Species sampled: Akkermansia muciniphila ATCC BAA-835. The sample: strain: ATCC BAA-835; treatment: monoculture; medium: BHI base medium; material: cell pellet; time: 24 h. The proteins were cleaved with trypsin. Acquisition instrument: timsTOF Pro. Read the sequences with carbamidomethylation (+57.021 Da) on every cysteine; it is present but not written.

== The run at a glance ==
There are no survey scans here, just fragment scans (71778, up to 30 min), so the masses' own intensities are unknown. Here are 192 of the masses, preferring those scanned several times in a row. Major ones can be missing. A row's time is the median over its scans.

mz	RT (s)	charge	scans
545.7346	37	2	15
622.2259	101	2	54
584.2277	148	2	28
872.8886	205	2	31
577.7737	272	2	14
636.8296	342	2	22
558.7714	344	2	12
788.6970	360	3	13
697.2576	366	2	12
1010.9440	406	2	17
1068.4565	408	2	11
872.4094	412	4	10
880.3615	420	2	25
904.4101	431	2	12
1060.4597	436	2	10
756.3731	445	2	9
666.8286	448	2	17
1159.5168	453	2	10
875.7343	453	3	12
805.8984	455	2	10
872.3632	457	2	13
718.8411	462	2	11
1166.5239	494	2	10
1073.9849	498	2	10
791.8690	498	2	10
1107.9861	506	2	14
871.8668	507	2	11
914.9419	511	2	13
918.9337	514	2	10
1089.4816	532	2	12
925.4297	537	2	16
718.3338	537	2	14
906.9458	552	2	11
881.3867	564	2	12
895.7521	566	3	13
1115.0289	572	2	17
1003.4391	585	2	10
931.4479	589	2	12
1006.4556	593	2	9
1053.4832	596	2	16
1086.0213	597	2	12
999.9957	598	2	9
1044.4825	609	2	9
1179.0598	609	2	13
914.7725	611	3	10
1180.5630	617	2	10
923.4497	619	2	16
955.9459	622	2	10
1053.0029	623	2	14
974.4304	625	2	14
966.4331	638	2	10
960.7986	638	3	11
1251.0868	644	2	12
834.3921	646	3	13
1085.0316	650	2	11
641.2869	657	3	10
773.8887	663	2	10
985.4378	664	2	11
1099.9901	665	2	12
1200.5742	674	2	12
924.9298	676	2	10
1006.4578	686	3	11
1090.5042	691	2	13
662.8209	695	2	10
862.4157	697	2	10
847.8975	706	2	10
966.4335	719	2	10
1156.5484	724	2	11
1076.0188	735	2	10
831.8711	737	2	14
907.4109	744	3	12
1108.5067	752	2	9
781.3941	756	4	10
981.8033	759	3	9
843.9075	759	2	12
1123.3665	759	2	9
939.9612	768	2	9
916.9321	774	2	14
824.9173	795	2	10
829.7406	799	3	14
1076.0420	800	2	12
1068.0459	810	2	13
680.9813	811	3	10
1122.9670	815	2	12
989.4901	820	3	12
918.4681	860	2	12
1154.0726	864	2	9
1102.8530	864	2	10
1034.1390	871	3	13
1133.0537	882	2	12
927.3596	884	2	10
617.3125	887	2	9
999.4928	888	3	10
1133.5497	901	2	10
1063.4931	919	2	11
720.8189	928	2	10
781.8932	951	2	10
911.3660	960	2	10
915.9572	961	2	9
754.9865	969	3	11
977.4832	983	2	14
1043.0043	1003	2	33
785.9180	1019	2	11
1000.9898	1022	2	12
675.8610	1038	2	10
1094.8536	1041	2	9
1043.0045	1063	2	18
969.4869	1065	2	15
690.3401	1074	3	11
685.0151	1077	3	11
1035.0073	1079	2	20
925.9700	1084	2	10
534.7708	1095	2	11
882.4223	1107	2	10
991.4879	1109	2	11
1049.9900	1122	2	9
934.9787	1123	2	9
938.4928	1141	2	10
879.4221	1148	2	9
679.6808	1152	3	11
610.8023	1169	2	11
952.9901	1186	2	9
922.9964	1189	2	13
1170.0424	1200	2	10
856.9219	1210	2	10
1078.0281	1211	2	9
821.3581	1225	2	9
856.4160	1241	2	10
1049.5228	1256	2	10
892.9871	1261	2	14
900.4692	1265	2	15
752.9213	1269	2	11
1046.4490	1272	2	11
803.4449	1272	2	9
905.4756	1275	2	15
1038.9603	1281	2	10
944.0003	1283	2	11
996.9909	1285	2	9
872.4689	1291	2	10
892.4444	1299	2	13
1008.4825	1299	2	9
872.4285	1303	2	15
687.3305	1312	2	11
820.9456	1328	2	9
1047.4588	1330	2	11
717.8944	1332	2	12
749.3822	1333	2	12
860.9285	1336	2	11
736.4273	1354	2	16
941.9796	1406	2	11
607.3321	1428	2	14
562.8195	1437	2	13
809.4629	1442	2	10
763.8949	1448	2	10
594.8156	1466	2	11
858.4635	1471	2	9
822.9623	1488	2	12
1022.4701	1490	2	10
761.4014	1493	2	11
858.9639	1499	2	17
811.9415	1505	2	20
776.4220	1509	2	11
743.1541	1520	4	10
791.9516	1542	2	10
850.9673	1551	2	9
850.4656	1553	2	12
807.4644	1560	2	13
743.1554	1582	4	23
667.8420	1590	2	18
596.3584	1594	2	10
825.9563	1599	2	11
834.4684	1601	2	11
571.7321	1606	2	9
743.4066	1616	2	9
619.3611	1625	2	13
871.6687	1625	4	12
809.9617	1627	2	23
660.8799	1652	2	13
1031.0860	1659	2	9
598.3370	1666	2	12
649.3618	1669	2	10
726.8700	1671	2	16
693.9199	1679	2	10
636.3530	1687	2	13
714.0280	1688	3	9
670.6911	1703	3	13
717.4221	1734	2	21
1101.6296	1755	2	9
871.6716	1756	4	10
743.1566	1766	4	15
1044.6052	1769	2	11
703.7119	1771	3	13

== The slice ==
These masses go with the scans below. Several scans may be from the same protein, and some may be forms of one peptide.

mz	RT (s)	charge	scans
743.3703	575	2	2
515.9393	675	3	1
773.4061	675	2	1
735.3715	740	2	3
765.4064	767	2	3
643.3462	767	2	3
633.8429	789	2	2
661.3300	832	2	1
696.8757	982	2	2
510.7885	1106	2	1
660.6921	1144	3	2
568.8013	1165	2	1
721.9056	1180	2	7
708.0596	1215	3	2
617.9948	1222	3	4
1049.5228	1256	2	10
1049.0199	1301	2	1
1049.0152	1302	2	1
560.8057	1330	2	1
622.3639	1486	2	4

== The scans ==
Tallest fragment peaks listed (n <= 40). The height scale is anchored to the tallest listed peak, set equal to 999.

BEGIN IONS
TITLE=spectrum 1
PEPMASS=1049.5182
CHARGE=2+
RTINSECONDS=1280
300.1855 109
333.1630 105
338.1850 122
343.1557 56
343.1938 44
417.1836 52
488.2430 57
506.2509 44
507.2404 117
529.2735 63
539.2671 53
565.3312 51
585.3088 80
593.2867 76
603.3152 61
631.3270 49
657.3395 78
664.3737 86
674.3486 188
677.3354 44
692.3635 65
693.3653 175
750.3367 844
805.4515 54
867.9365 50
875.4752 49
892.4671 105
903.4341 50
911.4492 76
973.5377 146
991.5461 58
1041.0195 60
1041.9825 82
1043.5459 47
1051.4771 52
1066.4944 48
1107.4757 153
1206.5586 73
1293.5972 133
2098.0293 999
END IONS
Assigned peaks:
338.1850,y2 +YR
750.3367,y6
1107.4757,y9 +EDI
1206.5586,y10 +V
1293.5972,y11 +S
867.9365,y16(2+)
911.4492,y17(2+) +S
506.2509,b5
593.2867,b6 +S
692.3635,b7 +V
805.4515,b8 +I
892.4671,b9 +S
991.5461,b10 +V
488.2430,b5-H2O
674.3486,b7-H2O
973.5377,b10-H2O
1041.0195,p-NH3(2+)
2098.0293,p
Ranking: {"YLSAASVISVEDIPAEDYR": "99%"}

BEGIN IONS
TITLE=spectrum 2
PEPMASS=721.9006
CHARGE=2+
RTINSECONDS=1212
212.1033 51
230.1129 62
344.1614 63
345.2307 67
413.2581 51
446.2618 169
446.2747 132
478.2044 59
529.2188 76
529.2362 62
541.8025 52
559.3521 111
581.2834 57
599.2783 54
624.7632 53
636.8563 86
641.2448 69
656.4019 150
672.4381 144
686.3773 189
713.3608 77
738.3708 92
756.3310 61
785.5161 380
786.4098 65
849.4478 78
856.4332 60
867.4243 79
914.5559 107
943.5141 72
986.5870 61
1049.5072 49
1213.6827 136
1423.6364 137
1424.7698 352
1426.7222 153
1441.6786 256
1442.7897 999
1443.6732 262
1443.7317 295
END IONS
Assigned peaks:
345.2307,y3 +GLR
446.2747,y4 +T
559.3521,y5 +L
672.4381,y6 +L
785.5161,y7 +L
914.5559,y8 +E
1213.6827,y11 +NNA
230.1129,b2 +TQ
344.1614,b3 +N
529.2362,b5 +NA
212.1033,b2-H2O
641.2448,b6-NH3
867.4243,b8-NH3
1442.7897,p
Ranking: {"TQNNAELLLTGLR": "99%"}

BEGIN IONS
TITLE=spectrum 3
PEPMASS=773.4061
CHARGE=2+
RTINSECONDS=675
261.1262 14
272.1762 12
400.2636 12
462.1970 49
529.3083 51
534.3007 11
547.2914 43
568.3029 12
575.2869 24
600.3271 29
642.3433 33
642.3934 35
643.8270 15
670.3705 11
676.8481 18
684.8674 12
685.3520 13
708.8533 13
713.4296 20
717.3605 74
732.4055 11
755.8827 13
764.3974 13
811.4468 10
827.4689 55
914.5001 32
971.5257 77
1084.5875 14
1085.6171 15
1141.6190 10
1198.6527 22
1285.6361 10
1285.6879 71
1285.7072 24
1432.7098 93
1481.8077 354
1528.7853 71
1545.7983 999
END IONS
Assigned peaks:
272.1762,y2 +PR
400.2636,y3 +K
529.3083,y4 +E
642.3934,y5 +L
713.4296,y6 +A
827.4689,y7 +N
914.5001,y8 +S
971.5257,y9 +G
1141.6190,y11 +GL
1198.6527,y12 +G
1285.6879,y13 +S
1432.7098,y14 +M(ox)
261.1262,b2 +IM(ox)
462.1970,b5 +SGG
575.2869,b6 +L
534.3007,y10-NH3(2+)
547.2914,a6
764.3974,p-H2O(2+)
1545.7983,p
Ranking: {"IM(ox)SGGLGSNALEKPR": "99%"}

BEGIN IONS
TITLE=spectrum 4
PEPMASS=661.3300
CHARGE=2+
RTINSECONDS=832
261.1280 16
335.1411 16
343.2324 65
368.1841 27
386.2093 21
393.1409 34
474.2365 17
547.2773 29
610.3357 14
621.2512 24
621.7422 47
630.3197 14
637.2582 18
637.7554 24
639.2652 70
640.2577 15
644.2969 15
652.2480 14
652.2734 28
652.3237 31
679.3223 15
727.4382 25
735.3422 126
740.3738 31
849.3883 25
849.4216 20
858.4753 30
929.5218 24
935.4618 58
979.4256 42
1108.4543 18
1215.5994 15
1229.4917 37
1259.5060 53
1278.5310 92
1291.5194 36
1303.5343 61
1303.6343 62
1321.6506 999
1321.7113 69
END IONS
Assigned peaks:
343.2324,y3 +PVK
727.4382,y6 +LRD
858.4753,y7 +M
929.5218,y8 +A
393.1409,b3 +DNY
979.4256,b8
652.3237,p-H2O(2+)
1321.6506,p
Ranking: {"DNYAMLRDPVK": "90%"}

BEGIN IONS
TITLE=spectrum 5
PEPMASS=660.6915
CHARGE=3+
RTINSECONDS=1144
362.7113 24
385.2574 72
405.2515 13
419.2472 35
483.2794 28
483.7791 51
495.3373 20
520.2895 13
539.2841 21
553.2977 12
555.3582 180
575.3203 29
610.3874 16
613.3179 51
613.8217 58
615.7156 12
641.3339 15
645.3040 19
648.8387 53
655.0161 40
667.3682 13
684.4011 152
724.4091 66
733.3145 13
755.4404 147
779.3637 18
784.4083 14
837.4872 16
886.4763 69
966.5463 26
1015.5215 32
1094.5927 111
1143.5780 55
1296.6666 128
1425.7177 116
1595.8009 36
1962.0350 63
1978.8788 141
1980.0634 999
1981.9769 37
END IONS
Assigned peaks:
385.2574,y3 +PIR
555.3582,y5 +GL
684.4011,y6 +E
755.4404,y7 +A
886.4763,y8 +M
1015.5215,y9 +E
1143.5780,y10 +Q
495.3373,b4
724.4091,b6 +ND
362.7113,b6(2+)
837.4872,b7 +L
419.2472,b7(2+)
483.2794,b8(2+) +Q
1094.5927,b9 +E
613.3179,b10(2+) +M
1296.6666,b11 +A
648.8387,b11(2+)
1425.7177,b12 +E
1595.8009,b14 +GL
667.3682,y6-NH3
539.2841,b9-NH3(2+)
655.0161,p-NH3(3+)
1980.0634,p
553.2977,int(PLNDL)
613.8217,b10(2+) isotope
Ranking: {"KRPLNDLQEMAEGLPIR": "99%"}

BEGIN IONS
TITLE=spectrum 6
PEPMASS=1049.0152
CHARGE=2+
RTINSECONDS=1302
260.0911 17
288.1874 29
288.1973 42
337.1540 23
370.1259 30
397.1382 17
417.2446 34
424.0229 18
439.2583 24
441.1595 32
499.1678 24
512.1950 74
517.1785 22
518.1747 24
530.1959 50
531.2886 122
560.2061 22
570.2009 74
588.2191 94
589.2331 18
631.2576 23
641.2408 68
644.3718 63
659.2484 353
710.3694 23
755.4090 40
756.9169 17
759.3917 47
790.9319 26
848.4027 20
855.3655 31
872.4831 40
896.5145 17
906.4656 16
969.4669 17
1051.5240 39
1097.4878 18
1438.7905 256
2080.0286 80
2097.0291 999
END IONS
Assigned peaks:
288.1973,y2 +LR
417.2446,y3 +E
531.2886,y4 +N
644.3718,y5 +I
759.3917,y6 +D
872.4831,y7 +I
1438.7905,y12
755.4090,y13(2+) +A
790.9319,y14(2+) +A
517.1785,b4
588.2191,b5 +A
659.2484,b6 +A
855.3655,b8 +PV
1097.4878,b10 +LE
370.1259,b3-H2O
499.1678,b4-H2O
570.2009,b5-H2O
641.2408,b6-H2O
631.2576,a6
2097.0291,p
Ranking: {"EEEEAAPVLEQIDINELR": "99%"}

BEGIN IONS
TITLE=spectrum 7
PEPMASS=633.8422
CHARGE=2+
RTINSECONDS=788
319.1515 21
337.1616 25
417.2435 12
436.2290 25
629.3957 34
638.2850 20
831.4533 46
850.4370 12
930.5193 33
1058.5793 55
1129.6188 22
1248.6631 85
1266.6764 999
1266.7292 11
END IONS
Assigned peaks:
417.2435,y3 +IER
629.3957,y5 +LV
831.4533,y7 +SD
930.5193,y8 +V
1058.5793,y9 +Q
1129.6188,y10 +A
337.1616,b3 +HAQ
436.2290,b4 +V
638.2850,b6 +SD
850.4370,b8 +LV
319.1515,b3-H2O
1266.6764,p
Ranking: {"HAQVSDLVIER": "99%"}

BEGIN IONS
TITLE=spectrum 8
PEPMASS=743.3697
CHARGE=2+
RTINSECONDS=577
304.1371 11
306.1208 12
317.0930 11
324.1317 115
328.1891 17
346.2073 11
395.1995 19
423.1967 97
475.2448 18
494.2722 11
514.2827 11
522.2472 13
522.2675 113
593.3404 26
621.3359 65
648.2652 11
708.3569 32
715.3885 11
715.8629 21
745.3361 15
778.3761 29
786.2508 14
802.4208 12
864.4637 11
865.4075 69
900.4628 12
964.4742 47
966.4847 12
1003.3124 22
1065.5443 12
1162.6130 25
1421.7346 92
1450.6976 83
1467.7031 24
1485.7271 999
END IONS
Assigned peaks:
346.2073,y3 +QAK
475.2448,y4 +E
778.3761,y7 +GVM(ox)
865.4075,y8 +S
964.4742,y9 +V
1162.6130,y11 +VV
324.1317,b3 +GHE
423.1967,b4 +V
522.2675,b5 +V
621.3359,b6 +V
708.3569,b7 +S
864.4637,b9 +GV
306.1208,b3-H2O
494.2722,a5
593.3404,a6
1485.7271,p
328.1891,int(EVV)
Ranking: {"GHEVVVSGVM(ox)EQAK": "99%"}

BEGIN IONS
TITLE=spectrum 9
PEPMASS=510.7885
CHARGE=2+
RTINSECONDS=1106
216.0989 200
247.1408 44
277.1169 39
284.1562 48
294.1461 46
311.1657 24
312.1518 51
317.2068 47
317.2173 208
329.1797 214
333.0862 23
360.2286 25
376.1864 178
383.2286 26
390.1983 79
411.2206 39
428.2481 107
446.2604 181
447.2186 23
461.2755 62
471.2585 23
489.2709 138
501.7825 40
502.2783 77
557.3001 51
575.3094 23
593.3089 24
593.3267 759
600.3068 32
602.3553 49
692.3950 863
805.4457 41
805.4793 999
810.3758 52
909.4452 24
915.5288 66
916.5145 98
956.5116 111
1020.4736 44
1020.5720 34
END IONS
Assigned peaks:
317.2173,y3 +LGK
446.2604,y4 +E
593.3267,y5 +F
692.3950,y6 +V
805.4793,y7 +L
216.0989,b2 +SQ
329.1797,b3 +L
428.2481,b4 +V
915.5288,y8-H2O
916.5145,y8-NH3
312.1518,b3-NH3
411.2206,b4-NH3
557.3001,b5-H2O
501.7825,p-H2O(2+)
502.2783,p-NH3(2+)
1020.5720,p
247.1408,int(VF)
277.1169,int(FE)
360.2286,int(LVF)
376.1864,int(VFE)
390.1983,int(FEL)
447.2186,int(FELG)
489.2709,int(LVFE)
Ranking: {"SQLVFELGK": "99%"}

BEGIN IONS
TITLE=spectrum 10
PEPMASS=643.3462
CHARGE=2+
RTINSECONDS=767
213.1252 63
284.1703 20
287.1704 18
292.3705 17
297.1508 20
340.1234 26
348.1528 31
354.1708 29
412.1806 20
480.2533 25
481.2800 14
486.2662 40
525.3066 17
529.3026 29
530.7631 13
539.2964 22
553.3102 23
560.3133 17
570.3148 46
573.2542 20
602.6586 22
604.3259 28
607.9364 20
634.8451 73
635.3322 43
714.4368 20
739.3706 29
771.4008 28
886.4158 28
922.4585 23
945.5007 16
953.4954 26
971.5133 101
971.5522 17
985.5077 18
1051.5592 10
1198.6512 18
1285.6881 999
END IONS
Against scan 3, this peptide measures about 260.12 Da lighter. Recurring here: scan 3's y4, y9 and y12.
Assigned peaks:
529.3026,y4
971.5133,y9
486.2662,y9(2+)
1198.6512,y12 +GGL
573.2542,b7
886.4158,b10 +ALE
953.4954,y9-H2O
297.1508,b4-H2O
354.1708,b5-H2O
739.3706,b9-H2O
Ranking: {"SGGLGSNALEKPR": "80%"}

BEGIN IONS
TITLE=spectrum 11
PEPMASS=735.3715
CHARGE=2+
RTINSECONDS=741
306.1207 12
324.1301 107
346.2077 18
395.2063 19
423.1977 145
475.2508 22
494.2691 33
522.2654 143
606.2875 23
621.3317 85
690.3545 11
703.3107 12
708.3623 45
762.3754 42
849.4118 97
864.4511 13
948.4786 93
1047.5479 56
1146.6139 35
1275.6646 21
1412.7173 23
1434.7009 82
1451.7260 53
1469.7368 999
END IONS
Compared with scan 8, the neutral mass is about 16.00 Da lighter. Shared peaks include scan 8's b3, b4, b5, b6, b7, b9, y3 and y4. Shifted by that mass: scan 8's y7 to 762.3754, y8 to 849.4118, y9 to 948.4786, y11 to 1146.6139.
Assigned peaks:
346.2077,y3 +QAK
475.2508,y4 +E
606.2875,y5 +M
762.3754,y7 +GV
849.4118,y8 +S
948.4786,y9 +V
1047.5479,y10 +V
1146.6139,y11 +V
1275.6646,y12 +E
1412.7173,y13 +H
324.1301,b3 +GHE
423.1977,b4 +V
522.2654,b5 +V
621.3317,b6 +V
708.3623,b7 +S
864.4511,b9 +GV
306.1207,b3-H2O
690.3545,b7-H2O
494.2691,a5
1469.7368,p
Ranking: {"GHEVVVSGVMEQAK": "99%"}

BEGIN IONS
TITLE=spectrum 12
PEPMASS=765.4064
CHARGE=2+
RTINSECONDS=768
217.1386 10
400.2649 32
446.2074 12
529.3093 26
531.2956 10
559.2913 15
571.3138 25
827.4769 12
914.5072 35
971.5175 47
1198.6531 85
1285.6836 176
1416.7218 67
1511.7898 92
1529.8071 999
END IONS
Against scan 3, the neutral mass is about 16.00 Da lighter. Shared peaks include scan 3's y3, y4, y7, y8, y9, y12 and y13. Shifted by that mass: that scan's b5 to 446.2074, b6 to 559.2913, y14 to 1416.7218.
Assigned peaks:
400.2649,y3 +KPR
529.3093,y4 +E
827.4769,y7 +NAL
914.5072,y8 +S
971.5175,y9 +G
571.3138,y11(2+) +GL
1198.6531,y12 +G
1285.6836,y13 +S
1416.7218,y14 +M
446.2074,b5
559.2913,b6 +L
217.1386,a2
531.2956,a6
1529.8071,p
Ranking: {"IMSGGLGSNALEKPR": "99%"}

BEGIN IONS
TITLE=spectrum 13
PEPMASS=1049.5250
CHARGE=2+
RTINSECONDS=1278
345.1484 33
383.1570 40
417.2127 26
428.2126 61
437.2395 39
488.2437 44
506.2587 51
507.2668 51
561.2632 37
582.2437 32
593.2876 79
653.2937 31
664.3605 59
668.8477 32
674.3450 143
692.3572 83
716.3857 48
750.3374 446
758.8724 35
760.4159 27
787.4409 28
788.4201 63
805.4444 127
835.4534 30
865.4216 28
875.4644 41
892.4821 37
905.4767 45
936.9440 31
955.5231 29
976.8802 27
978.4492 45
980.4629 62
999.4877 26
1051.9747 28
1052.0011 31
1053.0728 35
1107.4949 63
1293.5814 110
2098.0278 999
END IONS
Same precursor as scan 1 and at about the same time. Recurring here: that scan's b5, b6, b7, b8, b9, y6, y9 and y11.
Assigned peaks:
582.2437,y4
653.2937,y5 +A
750.3374,y6 +P
978.4492,y8 +DI
1107.4949,y9 +E
1293.5814,y11 +SV
506.2587,b5
593.2876,b6 +S
692.3572,b7 +V
805.4444,b8 +I
892.4821,b9 +S
417.2127,b4-H2O
488.2437,b5-H2O
674.3450,b7-H2O
787.4409,b8-H2O
664.3605,a7
2098.0278,p
Ranking: {"YLSAASVISVEDIPAEDYR": "90%"}

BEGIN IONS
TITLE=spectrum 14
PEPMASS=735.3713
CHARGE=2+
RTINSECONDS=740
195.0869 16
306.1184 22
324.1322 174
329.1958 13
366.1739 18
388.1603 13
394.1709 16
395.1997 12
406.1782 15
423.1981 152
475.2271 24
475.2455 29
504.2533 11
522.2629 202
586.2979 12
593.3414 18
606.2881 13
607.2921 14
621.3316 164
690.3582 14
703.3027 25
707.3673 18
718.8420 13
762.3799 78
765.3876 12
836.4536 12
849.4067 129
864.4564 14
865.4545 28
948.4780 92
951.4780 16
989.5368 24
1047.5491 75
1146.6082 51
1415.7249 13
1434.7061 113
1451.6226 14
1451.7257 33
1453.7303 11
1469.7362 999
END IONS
The same precursor as scan 11 and at about the same time. Recurring here: scan 11's b9, y4, y5, y7, y8, y9, y10 and y11.
Assigned peaks:
475.2455,y4
606.2881,y5 +M
762.3799,y7 +GV
849.4067,y8 +S
948.4780,y9 +V
1047.5491,y10 +V
1146.6082,y11 +V
195.0869,b2 +GH
324.1322,b3 +E
423.1981,b4 +V
522.2629,b5 +V
621.3316,b6 +V
765.3876,b8 +SG
864.4564,b9 +V
306.1184,b3-H2O
504.2533,b5-H2O
690.3582,b7-H2O
395.1997,a4
593.3414,a6
836.4536,a9
1469.7362,p
366.1739,int(HEV)
Ranking: {"GHEVVVSGVMEQAK": "99%"}

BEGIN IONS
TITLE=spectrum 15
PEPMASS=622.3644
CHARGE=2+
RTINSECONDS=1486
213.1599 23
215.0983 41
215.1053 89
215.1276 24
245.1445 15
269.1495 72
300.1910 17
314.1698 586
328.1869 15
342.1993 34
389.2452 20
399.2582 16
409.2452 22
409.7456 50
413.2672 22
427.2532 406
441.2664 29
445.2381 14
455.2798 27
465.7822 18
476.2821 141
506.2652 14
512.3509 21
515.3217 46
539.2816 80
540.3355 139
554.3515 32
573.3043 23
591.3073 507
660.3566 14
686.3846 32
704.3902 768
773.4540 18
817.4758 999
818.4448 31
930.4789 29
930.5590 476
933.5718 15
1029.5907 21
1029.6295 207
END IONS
Assigned peaks:
389.2452,y3 +LTR
476.2821,y4 +S
591.3073,y5 +D
704.3902,y6 +L
817.4758,y7 +L
409.2452,y7(2+)
930.5590,y8 +I
465.7822,y8(2+)
1029.6295,y9 +V
515.3217,y9(2+)
215.1053,b2 +DV
314.1698,b3 +V
427.2532,b4 +I
540.3355,b5 +L
573.3043,y5-H2O
686.3846,y6-H2O
399.2582,a4
213.1599,int(VI)
342.1993,int(LLD)
Ranking: {"DVVILLDSLTR": "99%"}

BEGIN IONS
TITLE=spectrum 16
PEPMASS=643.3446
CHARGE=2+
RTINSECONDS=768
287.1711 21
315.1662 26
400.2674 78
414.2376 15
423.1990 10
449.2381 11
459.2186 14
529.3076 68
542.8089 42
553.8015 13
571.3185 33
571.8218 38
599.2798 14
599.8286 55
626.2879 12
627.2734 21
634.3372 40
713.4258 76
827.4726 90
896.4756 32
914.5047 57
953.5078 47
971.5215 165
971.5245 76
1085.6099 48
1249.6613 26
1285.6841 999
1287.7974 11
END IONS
Relative to scan 12, this peptide measures about 244.12 Da lighter. Recurring here: that scan's y3, y4, y7, y8, y9 and y11(2+). Shifted by that mass: that scan's b6 to 315.1662 (b4 here).
Assigned peaks:
400.2674,y3 +KPR
529.3076,y4 +E
713.4258,y6 +AL
827.4726,y7 +N
414.2376,y7(2+)
914.5047,y8 +S
971.5245,y9 +G
542.8089,y10(2+) +L
571.3185,y11(2+) +G
599.8286,y12(2+) +G
315.1662,b4
459.2186,b6 +GS
449.2381,y8-NH3(2+)
953.5078,y9-H2O
626.2879,b8-H2O
627.2734,b8-NH3
287.1711,a4
634.3372,p-H2O(2+)
1285.6841,p
571.8218,y11(2+) isotope
Ranking: {"SGGLGSNALEKPR": "99%"}

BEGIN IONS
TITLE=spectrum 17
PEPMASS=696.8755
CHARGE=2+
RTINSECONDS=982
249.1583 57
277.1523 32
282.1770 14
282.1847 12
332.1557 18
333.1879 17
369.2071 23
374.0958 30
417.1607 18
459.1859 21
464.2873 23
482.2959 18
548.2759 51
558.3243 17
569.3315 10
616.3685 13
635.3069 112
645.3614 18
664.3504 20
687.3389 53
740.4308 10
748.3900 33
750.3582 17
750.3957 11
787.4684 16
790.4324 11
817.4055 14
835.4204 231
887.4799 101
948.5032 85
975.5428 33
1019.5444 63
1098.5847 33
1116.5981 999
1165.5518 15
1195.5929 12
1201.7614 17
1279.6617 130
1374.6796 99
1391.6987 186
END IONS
Assigned peaks:
333.1879,y3 +GTR
548.2759,y5 +QS
635.3069,y6 +S
748.3900,y7 +L
835.4204,y8 +S
948.5032,y9 +I
1019.5444,y10 +A
1116.5981,y11 +P
1279.6617,y12 +Y
277.1523,b2 +IY
558.3243,b5 +PAI
645.3614,b6 +S
817.4055,y8-H2O
1098.5847,y11-H2O
740.4308,b7-H2O
249.1583,a2
282.1770,int(PAI)
332.1557,int(YPA)
482.2959,int(PAISL)
Ranking: {"IYPAISLSQSGTR": "99%"}

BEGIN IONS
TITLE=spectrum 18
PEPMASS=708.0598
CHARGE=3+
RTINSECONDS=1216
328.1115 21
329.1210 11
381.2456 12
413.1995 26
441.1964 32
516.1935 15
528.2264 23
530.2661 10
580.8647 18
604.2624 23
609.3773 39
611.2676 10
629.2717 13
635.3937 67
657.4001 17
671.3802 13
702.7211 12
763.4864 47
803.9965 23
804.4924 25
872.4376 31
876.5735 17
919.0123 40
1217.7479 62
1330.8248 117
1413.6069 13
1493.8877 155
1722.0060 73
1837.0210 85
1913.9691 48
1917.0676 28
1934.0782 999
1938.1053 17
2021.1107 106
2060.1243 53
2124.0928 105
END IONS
Assigned peaks:
635.3937,y5
763.4864,y6 +K
876.5735,y7 +I
580.8647,y10(2+) +GNL
1217.7479,y11 +G
609.3773,y11(2+)
1330.8248,y12 +L
1493.8877,y13 +Y
803.9965,y14(2+) +I
1722.0060,y15 +D
1837.0210,y16 +D
919.0123,y16(2+)
1934.0782,y17 +P
2021.1107,y18 +S
516.1935,b5
629.2717,b6 +I
657.4001,y12-NH3(2+)
1917.0676,y17-NH3
611.2676,b6-H2O
328.1115,int(PDD)
441.1964,int(PDDI)
604.2624,int(PDDIY)
804.4924,y14(2+) isotope
Ranking: {"TSPDDIYLGGNLIKPLHLR": "99%"}

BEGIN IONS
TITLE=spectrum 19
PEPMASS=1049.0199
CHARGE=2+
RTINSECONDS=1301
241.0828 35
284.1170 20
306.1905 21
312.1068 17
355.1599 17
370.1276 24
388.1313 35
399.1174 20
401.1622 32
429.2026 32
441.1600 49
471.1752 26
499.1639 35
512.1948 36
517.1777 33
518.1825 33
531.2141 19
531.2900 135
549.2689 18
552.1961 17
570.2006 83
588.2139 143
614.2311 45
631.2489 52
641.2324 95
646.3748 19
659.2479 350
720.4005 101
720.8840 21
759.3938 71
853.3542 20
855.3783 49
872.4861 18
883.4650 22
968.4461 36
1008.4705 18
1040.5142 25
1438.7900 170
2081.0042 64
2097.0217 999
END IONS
Same precursor as scan 6 and at about the same time. Recurring here: scan 6's b4, b5, b6, b8, y4, y6, y7 and y12.
Assigned peaks:
531.2900,y4
759.3938,y6 +DI
872.4861,y7 +I
1438.7900,y12
388.1313,b3 +EEE
517.1777,b4 +E
588.2139,b5 +A
659.2479,b6 +A
855.3783,b8 +PV
968.4461,b9 +L
241.0828,b2-H2O
370.1276,b3-H2O
499.1639,b4-H2O
570.2006,b5-H2O
641.2324,b6-H2O
1040.5142,p-NH3(2+)
2097.0217,p
Ranking: {"EEEEAAPVLEQIDINELR": "99%"}

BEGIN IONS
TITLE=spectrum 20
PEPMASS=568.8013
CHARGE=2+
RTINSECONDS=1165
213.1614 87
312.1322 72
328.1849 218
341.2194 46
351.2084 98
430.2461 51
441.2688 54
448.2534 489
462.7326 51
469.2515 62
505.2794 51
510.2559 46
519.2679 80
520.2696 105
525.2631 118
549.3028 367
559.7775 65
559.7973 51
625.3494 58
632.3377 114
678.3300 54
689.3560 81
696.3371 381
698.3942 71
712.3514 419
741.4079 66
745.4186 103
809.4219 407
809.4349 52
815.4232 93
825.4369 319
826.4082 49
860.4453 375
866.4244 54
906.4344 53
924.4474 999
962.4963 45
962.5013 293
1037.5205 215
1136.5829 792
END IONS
Assigned peaks:
351.2084,y3 +FGK
448.2534,y4 +P
549.3028,y5 +T
696.3371,y6 +M(ox)
809.4219,y7 +L
924.4474,y8 +D
462.7326,y8(2+)
1037.5205,y9 +L
519.2679,y9(2+)
213.1614,b2 +VL
328.1849,b3 +D
441.2688,b4 +L
689.3560,b6 +M(ox)T
430.2461,y4-H2O
632.3377,y6-CH4SO
678.3300,y6-H2O
745.4186,y7-CH4SO
860.4453,y8-CH4SO
906.4344,y8-H2O
510.2559,y9-H2O(2+)
559.7973,p-H2O(2+)
Ranking: {"VLDLM(ox)TPFGK": "99%"}
Probable second peptide in the scan: SSHLGWFFR, 2+, precursor 568.78. Ions: b3 312.1322, y3 469.2515, y5 712.3514, y6 825.4369, y7 962.4963

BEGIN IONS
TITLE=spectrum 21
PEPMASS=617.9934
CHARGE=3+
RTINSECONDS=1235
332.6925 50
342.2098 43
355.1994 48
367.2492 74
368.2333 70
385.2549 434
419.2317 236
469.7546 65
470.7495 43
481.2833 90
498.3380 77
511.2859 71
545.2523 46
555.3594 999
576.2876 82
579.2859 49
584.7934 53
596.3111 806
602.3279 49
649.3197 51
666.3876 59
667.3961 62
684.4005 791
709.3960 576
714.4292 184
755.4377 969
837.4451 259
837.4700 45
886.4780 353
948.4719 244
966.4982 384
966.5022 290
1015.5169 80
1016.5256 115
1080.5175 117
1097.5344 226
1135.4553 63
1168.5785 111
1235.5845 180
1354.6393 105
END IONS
Against scan 5, this peptide measures about 128.09 Da lighter. Recurring here: scan 5's y3, y5, y6, y7, y8 and y9. Moved by the same mass, divided by the ion's charge: scan 5's b4 to 367.2492 (b3 here), b6 to 596.3111 (b5 here), b7 to 709.3960 (b6 here), b7(2+) to 355.1994 (b6(2+) here), b8(2+) to 419.2317 (b7(2+) here).
Assigned peaks:
385.2549,y3 +PIR
498.3380,y4 +L
555.3594,y5 +G
684.4005,y6 +E
755.4377,y7 +A
886.4780,y8 +M
1015.5169,y9 +E
367.2492,b3 +RPL
481.2833,b4 +N
596.3111,b5 +D
709.3960,b6 +L
355.1994,b6(2+)
419.2317,b7(2+) +Q
966.5022,b8 +E
1097.5344,b9 +M
1168.5785,b10 +A
584.7934,b10(2+)
649.3197,b11(2+) +E
1354.6393,b12 +G
368.2333,y3-NH3
666.3876,y6-H2O
579.2859,b5-NH3
948.4719,b8-H2O
1080.5175,b9-NH3
576.2876,b10-NH3(2+)
Ranking: {"RPLNDLQEMAEGLPIR": "99%"}

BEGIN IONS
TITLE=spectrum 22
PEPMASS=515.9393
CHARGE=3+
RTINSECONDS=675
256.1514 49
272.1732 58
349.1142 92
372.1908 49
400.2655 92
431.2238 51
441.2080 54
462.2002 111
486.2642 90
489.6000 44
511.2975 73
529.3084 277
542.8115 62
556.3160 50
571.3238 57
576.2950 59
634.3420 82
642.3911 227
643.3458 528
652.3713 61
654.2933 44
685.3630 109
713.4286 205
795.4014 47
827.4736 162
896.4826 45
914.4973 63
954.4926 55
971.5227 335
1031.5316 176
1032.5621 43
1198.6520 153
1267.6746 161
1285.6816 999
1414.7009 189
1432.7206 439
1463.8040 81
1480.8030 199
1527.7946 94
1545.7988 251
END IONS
Same neutral mass as scan 3, at another charge and at about the same time. Shared peaks include scan 3's y5, y6, y7, y8, y9, y12, y13 and y14.
Assigned peaks:
272.1732,y2 +PR
400.2655,y3 +K
529.3084,y4 +E
642.3911,y5 +L
713.4286,y6 +A
827.4736,y7 +N
914.4973,y8 +S
971.5227,y9 +G
486.2642,y9(2+)
542.8115,y10(2+) +L
571.3238,y11(2+) +G
1198.6520,y12 +G
1285.6816,y13 +S
643.3458,y13(2+)
1432.7206,y14 +M(ox)
462.2002,b5
511.2975,y4-H2O
256.1514,y4-H2O(2+)
954.4926,y9-NH3
1267.6746,y13-H2O
634.3420,y13-H2O(2+)
1414.7009,y14-H2O
1545.7988,p
349.1142,int(M(ox)SGG)
Ranking: {"IM(ox)SGGLGSNALEKPR": "99%"}

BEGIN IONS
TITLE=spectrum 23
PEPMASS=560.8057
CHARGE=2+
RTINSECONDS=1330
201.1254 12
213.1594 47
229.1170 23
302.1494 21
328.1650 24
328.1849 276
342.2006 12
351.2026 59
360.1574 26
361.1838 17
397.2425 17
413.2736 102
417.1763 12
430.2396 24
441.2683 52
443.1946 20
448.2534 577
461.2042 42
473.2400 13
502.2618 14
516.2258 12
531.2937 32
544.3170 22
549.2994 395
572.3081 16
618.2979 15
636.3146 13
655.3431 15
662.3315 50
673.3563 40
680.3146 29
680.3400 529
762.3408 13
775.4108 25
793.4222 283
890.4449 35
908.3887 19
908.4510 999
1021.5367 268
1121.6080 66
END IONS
Compared with scan 20, the neutral mass is about 15.99 Da lighter. Recurring here: that scan's b2, b3, b4, y3, y4 and y5. Shifted by that mass: scan 20's b6 to 673.3563, y6 to 680.3400, y7 to 793.4222, y8 to 908.4510, y9 to 1021.5367.
Assigned peaks:
351.2026,y3 +FGK
448.2534,y4 +P
549.2994,y5 +T
680.3400,y6 +M
793.4222,y7 +L
908.4510,y8 +D
1021.5367,y9 +L
213.1594,b2 +VL
328.1849,b3 +D
441.2683,b4 +L
572.3081,b5 +M
673.3563,b6 +T
430.2396,y4-H2O
531.2937,y5-H2O
662.3315,y6-H2O
775.4108,y7-H2O
890.4449,y8-H2O
502.2618,y9-H2O(2+)
655.3431,b6-H2O
413.2736,a4
544.3170,a5
229.1170,int(LD)
302.1494,int(PFG)
342.2006,int(LDL)
360.1574,int(DLM)
461.2042,int(DLMT)
473.2400,int(LDLM)
Ranking: {"VLDLMTPFGK": "99%"}

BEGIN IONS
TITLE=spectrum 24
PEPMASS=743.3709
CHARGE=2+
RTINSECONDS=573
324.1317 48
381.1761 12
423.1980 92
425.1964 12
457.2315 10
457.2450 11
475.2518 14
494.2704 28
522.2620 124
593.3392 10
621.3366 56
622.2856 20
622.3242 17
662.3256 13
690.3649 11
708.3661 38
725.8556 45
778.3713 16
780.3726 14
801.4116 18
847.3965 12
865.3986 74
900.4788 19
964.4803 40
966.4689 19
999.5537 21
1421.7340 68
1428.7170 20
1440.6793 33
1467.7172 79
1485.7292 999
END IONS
Same precursor as scan 8 and at about the same time. The peaks in common include that scan's b4, b5, b6, b7, y4, y7, y8 and y9.
Assigned peaks:
475.2518,y4
622.2856,y5 +M(ox)
778.3713,y7 +GV
865.3986,y8 +S
964.4803,y9 +V
1428.7170,y13
324.1317,b3 +GHE
423.1980,b4 +V
522.2620,b5 +V
621.3366,b6 +V
708.3661,b7 +S
457.2450,y4-H2O
381.1761,y7-NH3(2+)
801.4116,y8-CH4SO
847.3965,y8-H2O
900.4788,y9-CH4SO
690.3649,b7-H2O
494.2704,a5
593.3392,a6
1485.7292,p
Ranking: {"GHEVVVSGVM(ox)EQAK": "99%"}

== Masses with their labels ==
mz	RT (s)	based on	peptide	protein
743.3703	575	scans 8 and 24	GHEVVVSGVM(ox)EQAK	rho
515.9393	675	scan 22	IM(ox)SGGLGSNALEKPR	rho
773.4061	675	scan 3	IM(ox)SGGLGSNALEKPR	rho
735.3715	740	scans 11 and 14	GHEVVVSGVMEQAK	rho
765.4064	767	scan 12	IMSGGLGSNALEKPR	rho
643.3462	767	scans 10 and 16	SGGLGSNALEKPR	rho
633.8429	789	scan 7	HAQVSDLVIER	rho
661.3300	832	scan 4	DNYAMLRDPVK	rho
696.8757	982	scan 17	IYPAISLSQSGTR	rho
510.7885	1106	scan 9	SQLVFELGK	rho
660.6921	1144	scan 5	KRPLNDLQEMAEGLPIR	rho
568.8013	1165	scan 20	VLDLM(ox)TPFGK	rho
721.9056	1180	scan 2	TQNNAELLLTGLR	rho
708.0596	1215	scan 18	TSPDDIYLGGNLIKPLHLR	rho
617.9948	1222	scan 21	RPLNDLQEMAEGLPIR	rho
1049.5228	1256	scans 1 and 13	YLSAASVISVEDIPAEDYR	rho
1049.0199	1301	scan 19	EEEEAAPVLEQIDINELR	rho
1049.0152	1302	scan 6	EEEEAAPVLEQIDINELR	rho
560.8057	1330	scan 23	VLDLMTPFGK	rho
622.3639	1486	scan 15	DVVILLDSLTR	rho

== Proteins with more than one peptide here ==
- Scans 1, 2, 3, 4, 5, 6, 7, 8, 9, 11, 12, 13, 14, 15, 16, 17, 18, 19, 20, 21, 22, 23 and 24: 15 peptides of Transcription termination factor Rho (rho, B2UR37). These scans cover residues 49-83, 91-99, 105-129, 133-151, 169-187, 218-227, 296-306, 316-326, 340-354, 410-422 and 462-474 of its 474 residues. Scan 10 may belong here too.